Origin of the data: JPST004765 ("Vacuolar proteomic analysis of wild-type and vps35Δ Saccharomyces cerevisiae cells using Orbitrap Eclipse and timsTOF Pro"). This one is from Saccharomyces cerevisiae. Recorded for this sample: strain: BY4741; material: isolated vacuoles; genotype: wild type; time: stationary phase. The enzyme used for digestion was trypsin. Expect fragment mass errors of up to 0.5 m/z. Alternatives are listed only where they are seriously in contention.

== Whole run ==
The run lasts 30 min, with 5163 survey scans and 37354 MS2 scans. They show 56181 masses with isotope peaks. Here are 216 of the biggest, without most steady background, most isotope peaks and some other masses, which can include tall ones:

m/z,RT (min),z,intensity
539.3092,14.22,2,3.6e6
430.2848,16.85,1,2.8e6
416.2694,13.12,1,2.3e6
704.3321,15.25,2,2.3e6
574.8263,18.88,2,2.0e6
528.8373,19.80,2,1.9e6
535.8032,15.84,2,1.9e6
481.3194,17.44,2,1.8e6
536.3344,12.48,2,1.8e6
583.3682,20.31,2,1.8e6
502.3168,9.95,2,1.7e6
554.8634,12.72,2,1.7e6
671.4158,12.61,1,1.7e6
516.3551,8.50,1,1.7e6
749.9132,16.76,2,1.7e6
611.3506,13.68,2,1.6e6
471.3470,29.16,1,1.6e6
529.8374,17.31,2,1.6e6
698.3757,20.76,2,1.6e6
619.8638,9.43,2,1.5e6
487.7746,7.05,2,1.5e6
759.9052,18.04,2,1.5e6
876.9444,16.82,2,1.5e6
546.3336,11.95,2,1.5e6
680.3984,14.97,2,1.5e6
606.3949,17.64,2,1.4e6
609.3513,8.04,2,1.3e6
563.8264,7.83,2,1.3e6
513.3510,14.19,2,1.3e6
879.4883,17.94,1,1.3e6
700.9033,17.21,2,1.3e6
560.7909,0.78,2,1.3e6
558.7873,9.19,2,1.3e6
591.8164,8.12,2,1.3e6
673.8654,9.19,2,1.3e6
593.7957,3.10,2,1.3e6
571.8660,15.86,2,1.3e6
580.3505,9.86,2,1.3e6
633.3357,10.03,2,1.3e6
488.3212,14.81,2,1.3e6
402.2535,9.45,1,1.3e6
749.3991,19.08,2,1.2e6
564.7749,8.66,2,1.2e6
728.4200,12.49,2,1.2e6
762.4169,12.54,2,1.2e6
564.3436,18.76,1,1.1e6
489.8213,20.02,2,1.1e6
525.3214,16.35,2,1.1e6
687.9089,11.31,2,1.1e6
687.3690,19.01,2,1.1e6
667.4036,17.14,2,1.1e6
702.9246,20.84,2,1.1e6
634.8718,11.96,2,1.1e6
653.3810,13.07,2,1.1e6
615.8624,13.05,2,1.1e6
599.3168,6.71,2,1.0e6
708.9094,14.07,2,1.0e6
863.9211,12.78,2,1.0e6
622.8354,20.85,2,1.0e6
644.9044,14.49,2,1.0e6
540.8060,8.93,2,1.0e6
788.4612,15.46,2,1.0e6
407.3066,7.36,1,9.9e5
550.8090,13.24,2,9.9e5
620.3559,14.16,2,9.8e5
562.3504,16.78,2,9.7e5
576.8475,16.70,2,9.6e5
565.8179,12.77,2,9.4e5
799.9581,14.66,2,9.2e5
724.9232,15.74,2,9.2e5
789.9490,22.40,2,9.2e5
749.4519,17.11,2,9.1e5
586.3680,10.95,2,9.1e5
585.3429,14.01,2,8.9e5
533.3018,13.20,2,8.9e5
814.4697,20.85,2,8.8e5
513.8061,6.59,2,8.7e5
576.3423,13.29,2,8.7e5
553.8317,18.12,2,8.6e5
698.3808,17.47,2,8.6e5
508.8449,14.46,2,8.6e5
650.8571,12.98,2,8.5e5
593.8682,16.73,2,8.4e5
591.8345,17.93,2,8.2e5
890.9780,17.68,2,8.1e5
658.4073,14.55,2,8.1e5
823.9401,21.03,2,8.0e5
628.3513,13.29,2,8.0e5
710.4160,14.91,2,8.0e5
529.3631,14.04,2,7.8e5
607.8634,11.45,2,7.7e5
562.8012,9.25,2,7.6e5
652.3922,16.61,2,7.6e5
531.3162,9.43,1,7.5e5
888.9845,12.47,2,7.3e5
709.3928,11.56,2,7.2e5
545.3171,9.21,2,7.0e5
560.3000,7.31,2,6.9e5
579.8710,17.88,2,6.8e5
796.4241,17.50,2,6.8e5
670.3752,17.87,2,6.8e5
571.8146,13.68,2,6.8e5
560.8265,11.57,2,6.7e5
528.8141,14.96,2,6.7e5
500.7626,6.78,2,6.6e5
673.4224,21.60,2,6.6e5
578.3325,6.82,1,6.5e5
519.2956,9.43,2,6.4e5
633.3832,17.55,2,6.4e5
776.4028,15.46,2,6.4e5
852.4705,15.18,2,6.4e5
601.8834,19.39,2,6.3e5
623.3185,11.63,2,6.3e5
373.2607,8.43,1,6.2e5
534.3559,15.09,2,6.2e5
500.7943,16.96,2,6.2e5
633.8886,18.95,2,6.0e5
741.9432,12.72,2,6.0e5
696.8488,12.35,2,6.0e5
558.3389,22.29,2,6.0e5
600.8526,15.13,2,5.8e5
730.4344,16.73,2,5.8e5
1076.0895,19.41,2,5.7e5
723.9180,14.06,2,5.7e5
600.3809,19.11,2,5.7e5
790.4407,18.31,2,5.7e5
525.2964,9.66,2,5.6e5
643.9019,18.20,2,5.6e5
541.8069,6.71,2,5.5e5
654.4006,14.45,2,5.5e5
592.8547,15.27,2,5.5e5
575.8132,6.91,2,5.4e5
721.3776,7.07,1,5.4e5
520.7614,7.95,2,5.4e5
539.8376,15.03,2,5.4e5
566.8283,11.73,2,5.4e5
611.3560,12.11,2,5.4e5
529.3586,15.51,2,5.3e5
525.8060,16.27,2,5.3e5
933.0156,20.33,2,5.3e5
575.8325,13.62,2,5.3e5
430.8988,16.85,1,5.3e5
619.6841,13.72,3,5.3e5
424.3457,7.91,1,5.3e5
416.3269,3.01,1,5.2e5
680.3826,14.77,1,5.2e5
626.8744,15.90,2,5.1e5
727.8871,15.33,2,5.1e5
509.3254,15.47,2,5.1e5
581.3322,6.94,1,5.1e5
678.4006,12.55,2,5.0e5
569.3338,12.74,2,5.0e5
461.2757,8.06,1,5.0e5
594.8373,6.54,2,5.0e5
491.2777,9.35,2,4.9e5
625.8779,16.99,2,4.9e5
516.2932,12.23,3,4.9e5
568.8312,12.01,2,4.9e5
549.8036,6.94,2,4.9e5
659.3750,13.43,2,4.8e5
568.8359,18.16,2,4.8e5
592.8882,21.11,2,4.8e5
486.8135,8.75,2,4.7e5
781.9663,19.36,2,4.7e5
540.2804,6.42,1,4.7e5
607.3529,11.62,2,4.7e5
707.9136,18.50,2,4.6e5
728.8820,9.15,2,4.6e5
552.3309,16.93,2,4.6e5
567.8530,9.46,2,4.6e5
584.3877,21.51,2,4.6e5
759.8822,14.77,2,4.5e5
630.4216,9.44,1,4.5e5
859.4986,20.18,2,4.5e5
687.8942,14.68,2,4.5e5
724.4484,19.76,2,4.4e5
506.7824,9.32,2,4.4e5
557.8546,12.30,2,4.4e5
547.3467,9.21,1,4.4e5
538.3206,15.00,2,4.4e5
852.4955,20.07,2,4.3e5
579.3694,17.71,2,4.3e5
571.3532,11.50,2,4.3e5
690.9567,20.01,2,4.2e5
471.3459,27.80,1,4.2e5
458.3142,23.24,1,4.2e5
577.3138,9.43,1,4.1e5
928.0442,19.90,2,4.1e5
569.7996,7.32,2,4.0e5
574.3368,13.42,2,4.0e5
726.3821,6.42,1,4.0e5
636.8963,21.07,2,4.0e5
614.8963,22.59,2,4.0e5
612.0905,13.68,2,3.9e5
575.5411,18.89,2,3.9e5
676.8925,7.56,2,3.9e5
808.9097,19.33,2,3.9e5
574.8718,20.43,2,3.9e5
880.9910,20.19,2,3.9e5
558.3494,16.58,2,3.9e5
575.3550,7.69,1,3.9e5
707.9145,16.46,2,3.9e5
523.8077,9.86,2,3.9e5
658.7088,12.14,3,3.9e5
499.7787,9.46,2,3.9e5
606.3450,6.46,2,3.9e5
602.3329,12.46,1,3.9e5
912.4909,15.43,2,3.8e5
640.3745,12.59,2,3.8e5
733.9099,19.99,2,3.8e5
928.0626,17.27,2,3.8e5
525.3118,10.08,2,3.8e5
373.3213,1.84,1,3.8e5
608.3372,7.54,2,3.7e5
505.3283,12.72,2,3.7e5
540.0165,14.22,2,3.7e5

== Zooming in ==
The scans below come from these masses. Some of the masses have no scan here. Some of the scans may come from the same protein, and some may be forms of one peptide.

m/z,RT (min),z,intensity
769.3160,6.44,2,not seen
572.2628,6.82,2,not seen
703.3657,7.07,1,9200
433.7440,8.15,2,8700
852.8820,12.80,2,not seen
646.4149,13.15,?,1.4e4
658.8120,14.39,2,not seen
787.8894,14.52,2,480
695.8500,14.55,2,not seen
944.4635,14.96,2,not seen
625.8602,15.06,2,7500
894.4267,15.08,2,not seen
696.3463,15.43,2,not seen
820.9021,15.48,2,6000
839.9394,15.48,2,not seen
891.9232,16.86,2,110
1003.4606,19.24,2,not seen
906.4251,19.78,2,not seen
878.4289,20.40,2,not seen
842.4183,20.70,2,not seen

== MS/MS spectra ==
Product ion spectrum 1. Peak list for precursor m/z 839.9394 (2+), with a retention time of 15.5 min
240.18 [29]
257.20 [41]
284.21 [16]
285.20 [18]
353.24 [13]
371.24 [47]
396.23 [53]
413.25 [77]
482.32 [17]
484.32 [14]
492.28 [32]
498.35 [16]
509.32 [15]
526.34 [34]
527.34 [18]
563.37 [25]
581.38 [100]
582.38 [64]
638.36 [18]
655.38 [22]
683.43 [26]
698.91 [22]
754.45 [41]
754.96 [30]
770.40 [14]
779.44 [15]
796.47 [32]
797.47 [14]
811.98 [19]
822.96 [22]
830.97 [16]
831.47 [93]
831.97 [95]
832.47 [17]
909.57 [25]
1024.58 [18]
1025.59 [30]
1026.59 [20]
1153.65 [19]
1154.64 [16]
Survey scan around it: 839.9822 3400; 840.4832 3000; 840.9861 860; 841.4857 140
ID: GNLQIEDLNTPISHK [confident, 99%]
Ions assigned: 257.20: a3 | 284.21: y2 | 285.20: b3 | 353.24: y3-H2O | 371.24: y3 | 396.23: b4-NH3 | 413.25: b4 | 484.32: y4 | 498.35: a5 | 509.32: b5-NH3 | 526.34: b5 | 563.37: y5-H2O | 581.38: y5 | 638.36: b6-NH3 | 655.38: b6 | 754.45: y13 2+ | 770.40: b7 | 779.44: y7-NH3 | 796.47: y7 | 797.47: y7 isotope | 830.97: prec-H2O 2+ | 909.57: y8 | 1024.58: y9 | 1153.65: y10 | 1154.64: y10 isotope

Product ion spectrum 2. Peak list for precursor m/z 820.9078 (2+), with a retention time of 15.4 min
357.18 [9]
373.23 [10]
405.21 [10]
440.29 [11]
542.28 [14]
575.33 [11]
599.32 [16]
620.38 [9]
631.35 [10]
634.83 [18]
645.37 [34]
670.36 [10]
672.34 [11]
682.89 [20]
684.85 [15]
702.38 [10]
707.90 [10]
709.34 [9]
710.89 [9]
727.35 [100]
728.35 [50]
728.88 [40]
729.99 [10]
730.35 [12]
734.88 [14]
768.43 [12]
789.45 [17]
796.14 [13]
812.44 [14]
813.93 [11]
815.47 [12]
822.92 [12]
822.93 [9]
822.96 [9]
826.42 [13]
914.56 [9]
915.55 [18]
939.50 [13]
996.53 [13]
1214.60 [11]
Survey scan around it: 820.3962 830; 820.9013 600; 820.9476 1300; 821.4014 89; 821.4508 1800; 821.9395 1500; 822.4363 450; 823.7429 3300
ID: ALLEM(ox)AGLVGQHQGGGS [confident, 99%]
Ions assigned: 405.21: y5 | 542.28: y6 | 645.37: b6 | 670.36: y7 | 672.34: y14 2+ | 682.89: b13 2+ | 702.38: b7 | 709.34: y8-H2O | 727.35: y8 | 728.35: y8 isotope | 728.88: y15 2+ | 768.43: b16 2+ | 815.47: b8 | 826.42: y9 | 914.56: b9 | 939.50: y10 | 996.53: y11 | 1214.60: y13

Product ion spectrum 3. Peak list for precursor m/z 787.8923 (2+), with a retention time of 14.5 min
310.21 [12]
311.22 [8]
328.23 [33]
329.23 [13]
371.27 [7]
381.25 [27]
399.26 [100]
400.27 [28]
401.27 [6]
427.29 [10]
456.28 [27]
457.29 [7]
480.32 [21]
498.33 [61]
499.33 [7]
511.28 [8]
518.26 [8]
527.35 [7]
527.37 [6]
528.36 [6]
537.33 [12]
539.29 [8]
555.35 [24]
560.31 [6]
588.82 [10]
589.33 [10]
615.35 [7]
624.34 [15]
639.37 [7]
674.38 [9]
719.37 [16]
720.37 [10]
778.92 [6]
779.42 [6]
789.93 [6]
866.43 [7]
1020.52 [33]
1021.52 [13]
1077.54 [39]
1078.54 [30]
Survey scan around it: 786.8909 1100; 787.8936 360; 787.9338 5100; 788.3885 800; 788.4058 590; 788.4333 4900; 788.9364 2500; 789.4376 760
ID: EVVAVGPGFTDANGNK [fairly confident, 90%]
Ions assigned: 310.21: b3-H2O | 328.23: b3 | 371.27: a4 | 381.25: b4-H2O | 399.26: b4 | 400.27: b4 isotope | 480.32: b5-H2O | 498.33: b5 | 499.33: b5 isotope | 527.35: a6 | 537.33: b6-H2O | 539.29: y11 2+ | 555.35: b6 | 588.82: y12 2+ | 615.35: y13-H2O 2+ | 624.34: y13 2+ or a7 | 719.37: y7 | 720.37: y7 isotope | 778.92: prec-H2O 2+ | 866.43: y8 | 1020.52: y10 | 1021.52: y10 isotope | 1077.54: y11 | 1078.54: y11 isotope

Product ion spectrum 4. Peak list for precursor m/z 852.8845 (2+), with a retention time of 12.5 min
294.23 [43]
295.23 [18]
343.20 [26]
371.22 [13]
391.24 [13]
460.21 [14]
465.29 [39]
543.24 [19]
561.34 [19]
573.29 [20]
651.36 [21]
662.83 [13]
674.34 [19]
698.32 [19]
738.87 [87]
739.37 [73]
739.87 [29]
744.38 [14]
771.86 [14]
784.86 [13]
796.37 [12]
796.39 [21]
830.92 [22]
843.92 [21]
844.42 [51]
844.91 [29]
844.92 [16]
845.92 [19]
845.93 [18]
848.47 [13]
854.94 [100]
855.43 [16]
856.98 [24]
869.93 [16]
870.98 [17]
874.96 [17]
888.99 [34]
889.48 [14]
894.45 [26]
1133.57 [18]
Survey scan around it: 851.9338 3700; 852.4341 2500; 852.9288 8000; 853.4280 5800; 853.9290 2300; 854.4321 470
ID: LDNTETHDQWGNFK [confident, 99%]
Ions assigned: 294.23: y2 | 343.20: b3 | 391.24: y3-NH3 | 465.29: y4 | 573.29: b5 | 651.36: y5 | 674.34: b6 | 738.87: y12 2+ | 796.39: y13 2+ | 843.92: prec-H2O 2+ | 894.45: y7

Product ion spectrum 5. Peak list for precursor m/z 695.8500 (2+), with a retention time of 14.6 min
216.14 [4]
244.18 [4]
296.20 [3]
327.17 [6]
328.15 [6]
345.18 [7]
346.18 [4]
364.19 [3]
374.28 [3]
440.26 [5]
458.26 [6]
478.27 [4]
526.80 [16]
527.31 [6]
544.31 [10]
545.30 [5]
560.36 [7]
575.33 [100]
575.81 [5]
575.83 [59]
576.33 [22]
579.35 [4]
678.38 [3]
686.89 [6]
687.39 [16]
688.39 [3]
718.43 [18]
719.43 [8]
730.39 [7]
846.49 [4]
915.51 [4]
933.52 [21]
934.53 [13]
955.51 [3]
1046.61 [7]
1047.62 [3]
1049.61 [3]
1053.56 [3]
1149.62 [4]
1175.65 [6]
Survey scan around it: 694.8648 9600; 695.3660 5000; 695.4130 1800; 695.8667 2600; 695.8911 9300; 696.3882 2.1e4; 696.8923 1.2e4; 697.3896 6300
ID: NTELSQGTWLNK [confident, 99%]
Ions assigned: 216.14: b2 | 244.18: y2-NH3 | 327.17: b3-H2O | 328.15: b3-NH3 | 345.18: b3 | 374.28: y3 | 440.26: b4-H2O | 458.26: b4 | 527.31: b5-H2O | 545.30: b5 | 560.36: y4 | 579.35: y10-H2O 2+ | 686.89: prec-H2O 2+ | 718.43: y6 | 719.43: y6 isotope | 730.39: b7 | 846.49: y7 | 915.51: y8-H2O | 933.52: y8 | 934.53: y8 isotope | 1046.61: y9 | 1047.62: y9 isotope | 1175.65: y10

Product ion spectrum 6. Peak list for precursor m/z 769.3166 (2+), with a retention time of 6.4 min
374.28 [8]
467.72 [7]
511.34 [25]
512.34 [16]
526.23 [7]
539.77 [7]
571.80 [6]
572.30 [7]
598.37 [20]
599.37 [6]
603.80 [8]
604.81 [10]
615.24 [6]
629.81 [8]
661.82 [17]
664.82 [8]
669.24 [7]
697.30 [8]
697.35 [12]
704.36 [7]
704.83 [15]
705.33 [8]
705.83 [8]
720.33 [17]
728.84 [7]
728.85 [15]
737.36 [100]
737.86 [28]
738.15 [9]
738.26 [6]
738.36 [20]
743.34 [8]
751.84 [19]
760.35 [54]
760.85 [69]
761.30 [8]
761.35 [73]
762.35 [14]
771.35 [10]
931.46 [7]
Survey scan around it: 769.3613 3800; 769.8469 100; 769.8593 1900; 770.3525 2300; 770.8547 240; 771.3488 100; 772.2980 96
ID: ESDQM(ox)M(ox)DASHLNK [confident, 99%]
Ions assigned: 374.28: y3 | 511.34: y4 | 539.77: y9 2+ | 598.37: y5 | 599.37: y5 isotope | 603.80: y10 2+ | 669.24: y6 | 704.83: y12 2+ | 760.35: prec-H2O 2+ | 931.46: y8

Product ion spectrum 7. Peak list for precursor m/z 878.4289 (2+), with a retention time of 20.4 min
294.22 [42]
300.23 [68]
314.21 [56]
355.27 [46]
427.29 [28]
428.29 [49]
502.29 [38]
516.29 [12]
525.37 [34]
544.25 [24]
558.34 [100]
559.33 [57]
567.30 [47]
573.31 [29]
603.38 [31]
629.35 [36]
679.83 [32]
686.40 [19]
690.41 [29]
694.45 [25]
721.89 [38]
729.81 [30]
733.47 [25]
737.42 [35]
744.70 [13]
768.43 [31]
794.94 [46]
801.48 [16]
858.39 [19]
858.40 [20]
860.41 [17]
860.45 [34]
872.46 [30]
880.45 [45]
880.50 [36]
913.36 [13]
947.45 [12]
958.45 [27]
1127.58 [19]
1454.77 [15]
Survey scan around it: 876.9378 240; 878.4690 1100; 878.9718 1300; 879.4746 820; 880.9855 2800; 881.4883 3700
ID: ALLEMAGLVGQHQGGGSM [fairly confident, 90%]
Ions assigned: 294.22: y3 | 427.29: b4 | 558.34: b5 | 629.35: b6 | 686.40: b7 | 729.81: y15 2+ | 801.48: y8 | 858.40: y9 | 880.45: b9-H2O | 1127.58: y12

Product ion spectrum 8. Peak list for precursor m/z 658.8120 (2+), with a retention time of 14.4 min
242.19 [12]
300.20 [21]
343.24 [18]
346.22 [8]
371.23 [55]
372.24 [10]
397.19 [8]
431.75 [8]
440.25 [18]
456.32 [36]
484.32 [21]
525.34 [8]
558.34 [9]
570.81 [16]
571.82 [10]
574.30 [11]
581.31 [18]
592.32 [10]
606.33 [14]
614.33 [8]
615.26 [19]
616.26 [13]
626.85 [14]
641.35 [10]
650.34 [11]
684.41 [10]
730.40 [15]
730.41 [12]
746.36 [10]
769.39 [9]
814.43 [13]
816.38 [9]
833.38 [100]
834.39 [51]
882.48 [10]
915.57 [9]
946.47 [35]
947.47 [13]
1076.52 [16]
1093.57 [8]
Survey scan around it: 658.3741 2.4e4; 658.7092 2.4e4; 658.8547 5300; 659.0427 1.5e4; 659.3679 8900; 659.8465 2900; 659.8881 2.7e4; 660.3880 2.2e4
ID: AGIEISDGHAM(ox)LS [confident, 99%]
Ions assigned: 242.19: b3 | 343.24: a4 | 371.23: b4 | 372.24: b4 isotope | 431.75: b9-H2O 2+ | 456.32: a5 | 484.32: b5 | 574.30: y5 | 606.33: b12 2+ | 746.36: y7 | 833.38: y8 | 834.39: y8 isotope | 946.47: y9 | 947.47: y9 isotope

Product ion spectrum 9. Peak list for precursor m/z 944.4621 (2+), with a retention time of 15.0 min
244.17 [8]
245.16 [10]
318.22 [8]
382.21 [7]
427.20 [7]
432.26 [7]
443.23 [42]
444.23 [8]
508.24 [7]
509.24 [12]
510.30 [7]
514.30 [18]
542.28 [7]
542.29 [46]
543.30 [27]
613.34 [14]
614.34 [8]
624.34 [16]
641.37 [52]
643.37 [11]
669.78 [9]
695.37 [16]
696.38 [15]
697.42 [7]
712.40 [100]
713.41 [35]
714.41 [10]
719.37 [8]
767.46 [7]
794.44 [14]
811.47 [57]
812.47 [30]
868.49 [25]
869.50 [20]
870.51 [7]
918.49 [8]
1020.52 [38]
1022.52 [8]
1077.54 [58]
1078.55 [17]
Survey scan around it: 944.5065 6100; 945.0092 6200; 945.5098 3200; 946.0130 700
Against scan 3, the neutral mass is about 313.14 Da heavier. Shared peaks include that scan's y7, y10 and y11. Moved by the same mass: scan 3's b3 to 641.37 (b6 here), b4 to 712.40 (b7 here), b5 to 811.47 (b8 here), b6 to 868.49 (b9 here).
ID: NQAEVVAVGPGFTDANGNK [confident, 99%]
Ions assigned: 244.17: y2-NH3 | 318.22: y3 | 432.26: y4 | 443.23: b4 | 444.23: b4 isotope | 514.30: a5 | 542.29: b5 | 613.34: a6 | 624.34: b6-NH3 | 641.37: b6 | 695.37: b7-NH3 | 712.40: b7 | 713.41: b7 isotope | 719.37: y7 | 794.44: b8-NH3 | 811.47: b8 | 812.47: b8 isotope | 868.49: b9 | 1020.52: y10 | 1022.52: b11 | 1077.54: y11 | 1078.55: y11 isotope

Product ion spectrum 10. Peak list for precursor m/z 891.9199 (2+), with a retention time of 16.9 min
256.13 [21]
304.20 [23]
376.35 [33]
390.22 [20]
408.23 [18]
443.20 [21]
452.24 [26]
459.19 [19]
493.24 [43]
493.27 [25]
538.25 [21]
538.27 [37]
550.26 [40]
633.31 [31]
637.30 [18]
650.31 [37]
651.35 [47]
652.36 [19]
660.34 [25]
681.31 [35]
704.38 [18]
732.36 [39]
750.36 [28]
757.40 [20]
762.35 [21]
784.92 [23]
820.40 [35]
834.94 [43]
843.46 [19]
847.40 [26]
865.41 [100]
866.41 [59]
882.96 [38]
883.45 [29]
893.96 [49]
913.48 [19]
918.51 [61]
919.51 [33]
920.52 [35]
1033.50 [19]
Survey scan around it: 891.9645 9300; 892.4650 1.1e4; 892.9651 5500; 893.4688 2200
ID: NTGYGGSLDPGLLSM(ox)ER [confident, 99%]
Ions assigned: 256.13: b3-NH3 | 304.20: y2 | 408.23: a4 | 493.24: b5 | 538.27: y4 | 550.26: b6 | 637.30: b7 | 651.35: y5 | 652.36: y5 isotope | 732.36: b8-H2O | 750.36: b8 | 834.94: y16 2+ | 847.40: b9-H2O | 865.41: b9 | 866.41: b9 isotope | 882.96: prec-H2O 2+ | 918.51: y8 | 919.51: y8 isotope | 1033.50: y9

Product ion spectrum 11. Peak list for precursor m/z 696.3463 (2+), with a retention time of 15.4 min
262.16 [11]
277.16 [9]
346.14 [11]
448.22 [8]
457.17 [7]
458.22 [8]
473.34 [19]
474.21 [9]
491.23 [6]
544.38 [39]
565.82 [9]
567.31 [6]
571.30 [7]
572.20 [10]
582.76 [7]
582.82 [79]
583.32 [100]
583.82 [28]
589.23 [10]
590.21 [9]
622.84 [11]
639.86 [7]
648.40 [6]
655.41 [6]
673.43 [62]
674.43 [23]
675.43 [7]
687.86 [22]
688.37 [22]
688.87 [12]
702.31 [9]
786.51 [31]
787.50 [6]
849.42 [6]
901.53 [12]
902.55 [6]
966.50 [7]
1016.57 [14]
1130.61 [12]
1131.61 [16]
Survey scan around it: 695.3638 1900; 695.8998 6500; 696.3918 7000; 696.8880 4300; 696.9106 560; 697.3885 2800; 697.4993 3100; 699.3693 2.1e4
ID: FNNDDIEANLVK [fairly confident, 90%]
Ions assigned: 262.16: b2 | 473.34: y4 | 491.23: b4 | 544.38: y5 | 565.82: y10 2+ | 589.23: b5-NH3 | 622.84: y11 2+ | 655.41: y6-H2O | 673.43: y6 | 674.43: y6 isotope | 702.31: b6-NH3 | 786.51: y7 | 787.50: y7 isotope | 901.53: y8 | 902.55: y8 isotope | 1016.57: y9 | 1130.61: y10

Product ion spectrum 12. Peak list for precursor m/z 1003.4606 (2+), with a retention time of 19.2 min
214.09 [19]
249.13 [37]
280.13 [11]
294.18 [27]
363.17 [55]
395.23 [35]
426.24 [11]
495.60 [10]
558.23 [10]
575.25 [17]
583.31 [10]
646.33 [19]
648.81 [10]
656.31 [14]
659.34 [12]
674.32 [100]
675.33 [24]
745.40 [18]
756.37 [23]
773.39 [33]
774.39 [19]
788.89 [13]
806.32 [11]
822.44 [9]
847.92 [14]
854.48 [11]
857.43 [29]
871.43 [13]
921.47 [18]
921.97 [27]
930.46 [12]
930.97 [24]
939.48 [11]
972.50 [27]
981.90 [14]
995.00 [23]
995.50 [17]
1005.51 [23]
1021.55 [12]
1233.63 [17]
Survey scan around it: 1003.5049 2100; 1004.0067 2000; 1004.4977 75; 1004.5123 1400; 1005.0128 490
ID: TM(ox)NPDVVGDIESHSITFQ [fairly confident, 90%]
Ions assigned: 249.13: b2 | 294.18: y2 | 363.17: b3 | 395.23: y3 | 558.23: b5-NH3 | 575.25: b5 | 646.33: a6 | 656.31: b6-H2O | 674.32: b6 | 675.33: b6 isotope | 745.40: a7 | 756.37: b7-NH3 | 773.39: b7 | 774.39: b7 isotope | 822.44: y15 2+ | 930.46: y8-H2O or b17 2+ | 1233.63: y11

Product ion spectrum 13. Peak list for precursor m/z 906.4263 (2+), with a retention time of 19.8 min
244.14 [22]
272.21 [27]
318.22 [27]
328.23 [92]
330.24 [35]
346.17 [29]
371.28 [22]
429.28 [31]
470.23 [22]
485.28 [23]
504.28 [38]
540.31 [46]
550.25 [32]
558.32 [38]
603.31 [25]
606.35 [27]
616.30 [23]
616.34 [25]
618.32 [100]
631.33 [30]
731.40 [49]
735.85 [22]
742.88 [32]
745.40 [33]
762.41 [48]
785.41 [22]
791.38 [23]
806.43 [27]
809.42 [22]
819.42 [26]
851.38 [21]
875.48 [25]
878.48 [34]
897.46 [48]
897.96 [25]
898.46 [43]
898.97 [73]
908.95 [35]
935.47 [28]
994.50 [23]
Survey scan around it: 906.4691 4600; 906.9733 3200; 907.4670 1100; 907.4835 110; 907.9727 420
ID: VIDTEGFGDFLNNDQK [confident, 99%]
Ions assigned: 328.23: b3 | 429.28: b4 | 504.28: y4 | 540.31: b5-H2O | 558.32: b5 | 618.32: y5 | 731.40: y6 | 742.88: y13 2+ | 762.41: b7 | 791.38: a8 or y14-H2O 2+ | 819.42: b8 | 878.48: y7 | 897.46: prec-H2O 2+

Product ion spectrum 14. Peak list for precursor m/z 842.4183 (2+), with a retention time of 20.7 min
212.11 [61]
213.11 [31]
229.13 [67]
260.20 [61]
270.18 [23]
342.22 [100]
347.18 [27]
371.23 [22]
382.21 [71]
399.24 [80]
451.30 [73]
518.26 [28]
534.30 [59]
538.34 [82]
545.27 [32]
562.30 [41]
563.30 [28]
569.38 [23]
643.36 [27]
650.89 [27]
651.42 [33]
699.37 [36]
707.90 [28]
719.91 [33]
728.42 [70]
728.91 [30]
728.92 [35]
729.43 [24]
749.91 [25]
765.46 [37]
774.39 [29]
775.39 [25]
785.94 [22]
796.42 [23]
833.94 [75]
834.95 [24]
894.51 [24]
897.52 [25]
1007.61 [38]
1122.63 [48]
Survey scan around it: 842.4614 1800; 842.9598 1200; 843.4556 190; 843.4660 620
ID: NNIGYDLENLSLYR [confident, 99%]
Ions assigned: 212.11: b2-NH3 | 229.13: b2 | 342.22: b3 | 371.23: a4 | 382.21: b4-NH3 | 399.24: b4 | 451.30: y3 | 534.30: a5 | 538.34: y4 | 545.27: b5-NH3 | 562.30: b5 | 643.36: y10 2+ | 651.42: y5 | 728.42: y12 2+ | 765.46: y6 | 894.51: y7 | 1007.61: y8 | 1122.63: y9

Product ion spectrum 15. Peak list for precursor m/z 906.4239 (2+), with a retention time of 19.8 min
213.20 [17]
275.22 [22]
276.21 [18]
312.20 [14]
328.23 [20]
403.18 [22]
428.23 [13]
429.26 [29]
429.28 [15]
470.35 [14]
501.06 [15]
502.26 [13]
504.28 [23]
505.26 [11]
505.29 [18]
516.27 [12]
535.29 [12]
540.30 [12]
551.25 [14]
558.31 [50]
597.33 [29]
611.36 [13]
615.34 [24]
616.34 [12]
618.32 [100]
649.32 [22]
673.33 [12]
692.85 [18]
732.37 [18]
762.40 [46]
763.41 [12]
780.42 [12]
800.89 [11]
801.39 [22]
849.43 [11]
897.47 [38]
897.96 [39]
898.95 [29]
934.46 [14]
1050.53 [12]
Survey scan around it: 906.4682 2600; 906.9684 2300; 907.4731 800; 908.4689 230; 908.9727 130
The same precursor as scan 13 and at about the same time. Recurring here: that scan's b3, b4, b5, b7, y4 and y5.
ID: VIDTEGFGDFLNNDQK [confident, 99%]
Ions assigned: 213.20: b2 | 275.22: y2 | 328.23: b3 | 429.26: b4 | 504.28: y4 | 540.30: b5-H2O | 558.31: b5 | 597.33: b6-H2O | 615.34: b6 | 616.34: b6 isotope | 618.32: y5 | 762.40: b7 | 763.41: b7 isotope | 801.39: b8-H2O | 897.47: prec-H2O 2+ | 934.46: b9 | 1050.53: y9

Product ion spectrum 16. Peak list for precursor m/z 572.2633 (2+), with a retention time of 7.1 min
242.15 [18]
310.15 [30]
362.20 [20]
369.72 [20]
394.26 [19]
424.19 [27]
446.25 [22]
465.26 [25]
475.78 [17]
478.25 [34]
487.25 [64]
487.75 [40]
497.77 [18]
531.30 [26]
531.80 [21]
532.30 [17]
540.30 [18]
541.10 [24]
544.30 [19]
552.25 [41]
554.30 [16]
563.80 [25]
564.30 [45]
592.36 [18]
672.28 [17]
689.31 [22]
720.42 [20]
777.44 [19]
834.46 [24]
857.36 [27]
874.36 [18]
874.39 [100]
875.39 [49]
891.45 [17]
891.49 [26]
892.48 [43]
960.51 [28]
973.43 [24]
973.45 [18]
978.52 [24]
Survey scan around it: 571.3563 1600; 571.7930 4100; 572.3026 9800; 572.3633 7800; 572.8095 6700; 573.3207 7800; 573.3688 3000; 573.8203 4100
ID: GLVGQHQGGGSM(ox) [confident, 99%]
Ions assigned: 242.15: a3 | 310.15: y3 | 424.19: y5 | 446.25: b10 2+ | 487.25: y10 2+ | 552.25: y6 | 592.36: b6 | 672.28: y7-NH3 | 689.31: y7 | 720.42: b7 | 777.44: b8 | 834.46: b9 | 857.36: y9-NH3 | 874.39: y9 | 875.39: y9 isotope | 891.49: b10 | 960.51: b11-H2O | 973.43: y10 | 978.52: b11

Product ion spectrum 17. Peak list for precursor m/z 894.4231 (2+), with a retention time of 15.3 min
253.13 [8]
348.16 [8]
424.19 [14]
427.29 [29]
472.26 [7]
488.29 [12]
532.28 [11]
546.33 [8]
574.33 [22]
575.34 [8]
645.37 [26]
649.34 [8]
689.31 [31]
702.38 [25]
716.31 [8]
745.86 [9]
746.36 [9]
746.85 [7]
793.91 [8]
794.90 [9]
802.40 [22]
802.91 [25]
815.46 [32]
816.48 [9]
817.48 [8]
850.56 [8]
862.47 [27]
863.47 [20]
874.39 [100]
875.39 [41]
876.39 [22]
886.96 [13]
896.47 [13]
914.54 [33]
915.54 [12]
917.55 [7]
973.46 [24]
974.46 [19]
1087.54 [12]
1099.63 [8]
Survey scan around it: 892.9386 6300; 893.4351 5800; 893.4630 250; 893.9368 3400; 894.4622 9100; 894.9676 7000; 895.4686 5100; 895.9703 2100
Against scan 2, the neutral mass is about 147.03 Da heavier. Shared peaks include that scan's b6, b7, b8 and b9. Shifted by that mass, divided by the ion's charge: that scan's y6 to 689.31 (y7 here), y8 to 874.39 (y9 here), y9 to 973.46 (y10 here), y14 2+ to 745.86 (y15 2+ here), y15 2+ to 802.40 (y16 2+ here).
ID: ALLEM(ox)AGLVGQHQGGGSM(ox) [confident, 99%]
Ions assigned: 253.13: y2 | 424.19: y5 | 427.29: b4 | 546.33: a5 | 574.33: b5 | 575.34: b5 isotope | 645.37: b6 | 689.31: y7 | 702.38: b7 | 745.86: y15 2+ | 802.40: y16 2+ | 815.46: b8 | 816.48: b8 isotope | 874.39: y9 | 875.39: y9 isotope | 896.47: b9-H2O | 914.54: b9 | 915.54: b9 isotope | 973.46: y10 | 974.46: y10 isotope | 1099.63: b11

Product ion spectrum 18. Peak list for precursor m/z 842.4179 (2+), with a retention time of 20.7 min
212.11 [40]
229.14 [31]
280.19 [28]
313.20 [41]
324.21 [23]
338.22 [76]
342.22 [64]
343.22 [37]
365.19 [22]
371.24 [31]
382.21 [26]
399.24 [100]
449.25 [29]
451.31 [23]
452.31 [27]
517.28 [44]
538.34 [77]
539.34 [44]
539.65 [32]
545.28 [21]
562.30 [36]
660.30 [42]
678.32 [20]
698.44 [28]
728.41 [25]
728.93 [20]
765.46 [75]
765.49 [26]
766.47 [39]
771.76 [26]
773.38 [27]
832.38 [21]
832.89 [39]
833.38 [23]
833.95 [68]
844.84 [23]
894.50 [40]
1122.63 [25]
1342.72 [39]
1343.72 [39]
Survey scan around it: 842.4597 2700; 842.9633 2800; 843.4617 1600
The same precursor as scan 14 and at about the same time. The peaks in common include scan 14's b4, b5, y3, y4, y6, y7, y9 and y12 2+.
ID: NNIGYDLENLSLYR [confident, 99%]
Ions assigned: 212.11: b2-NH3 | 229.14: b2 | 324.21: b3-H2O | 338.22: y2 | 342.22: b3 | 371.24: a4 | 382.21: b4-NH3 | 399.24: b4 | 451.31: y3 | 538.34: y4 | 545.28: b5-NH3 | 562.30: b5 | 660.30: b6-NH3 | 728.41: y12 2+ | 765.46: y6 | 773.38: b7-NH3 | 833.38: prec-H2O 2+ | 894.50: y7 | 1122.63: y9 | 1342.72: y11 | 1343.72: y11 isotope

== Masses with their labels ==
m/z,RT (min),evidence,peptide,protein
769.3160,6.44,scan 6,ESDQM(ox)M(ox)DASHLNK,RTC5
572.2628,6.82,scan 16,GLVGQHQGGGSM(ox),RTC5
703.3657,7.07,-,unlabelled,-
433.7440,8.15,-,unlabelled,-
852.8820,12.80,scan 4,LDNTETHDQWGNFK,RTC5
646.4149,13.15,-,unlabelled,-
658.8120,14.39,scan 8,AGIEISDGHAM(ox)LS,REE1
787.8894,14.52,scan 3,EVVAVGPGFTDANGNK,HSP10
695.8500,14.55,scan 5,NTELSQGTWLNK,REE1
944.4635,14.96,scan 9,NQAEVVAVGPGFTDANGNK,HSP10
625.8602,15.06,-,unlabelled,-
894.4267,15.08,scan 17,ALLEM(ox)AGLVGQHQGGGSM(ox),RTC5
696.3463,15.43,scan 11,FNNDDIEANLVK,CDC3
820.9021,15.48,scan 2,ALLEM(ox)AGLVGQHQGGGS,RTC5
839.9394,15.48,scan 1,GNLQIEDLNTPISHK,RTC5
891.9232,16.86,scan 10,NTGYGGSLDPGLLSM(ox)ER,RTC5
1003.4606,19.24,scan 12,TM(ox)NPDVVGDIESHSITFQ,RTC5
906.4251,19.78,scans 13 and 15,VIDTEGFGDFLNNDQK,CDC3
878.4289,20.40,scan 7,ALLEMAGLVGQHQGGGSM,RTC5
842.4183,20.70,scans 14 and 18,NNIGYDLENLSLYR,ZRT3

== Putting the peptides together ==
- Scans 1, 2, 4, 6, 7, 10, 12, 16 and 17: 8 peptides of Restriction of telomere capping protein 5 (RTC5, Q12108). These scans cover residues 49-63, 205-218, 227-244, 374-386, 477-493 and 550-567 of its 567 residues.
- Scans 3 and 9: 2 peptides of 10 kDa heat shock protein, mitochondrial (HSP10, P38910). These scans cover residues 44-62 of its 106 residues.
- Scans 5 and 8: 2 peptides of Regulation of enolase protein 1 (REE1, P40893). These scans cover residues 6-17 and 93-105 of its 198 residues.
- Scans 11, 13 and 15: 2 peptides of Cell division control protein 3 (CDC3, P32457). These scans cover residues 140-151 and 202-217 of its 520 residues.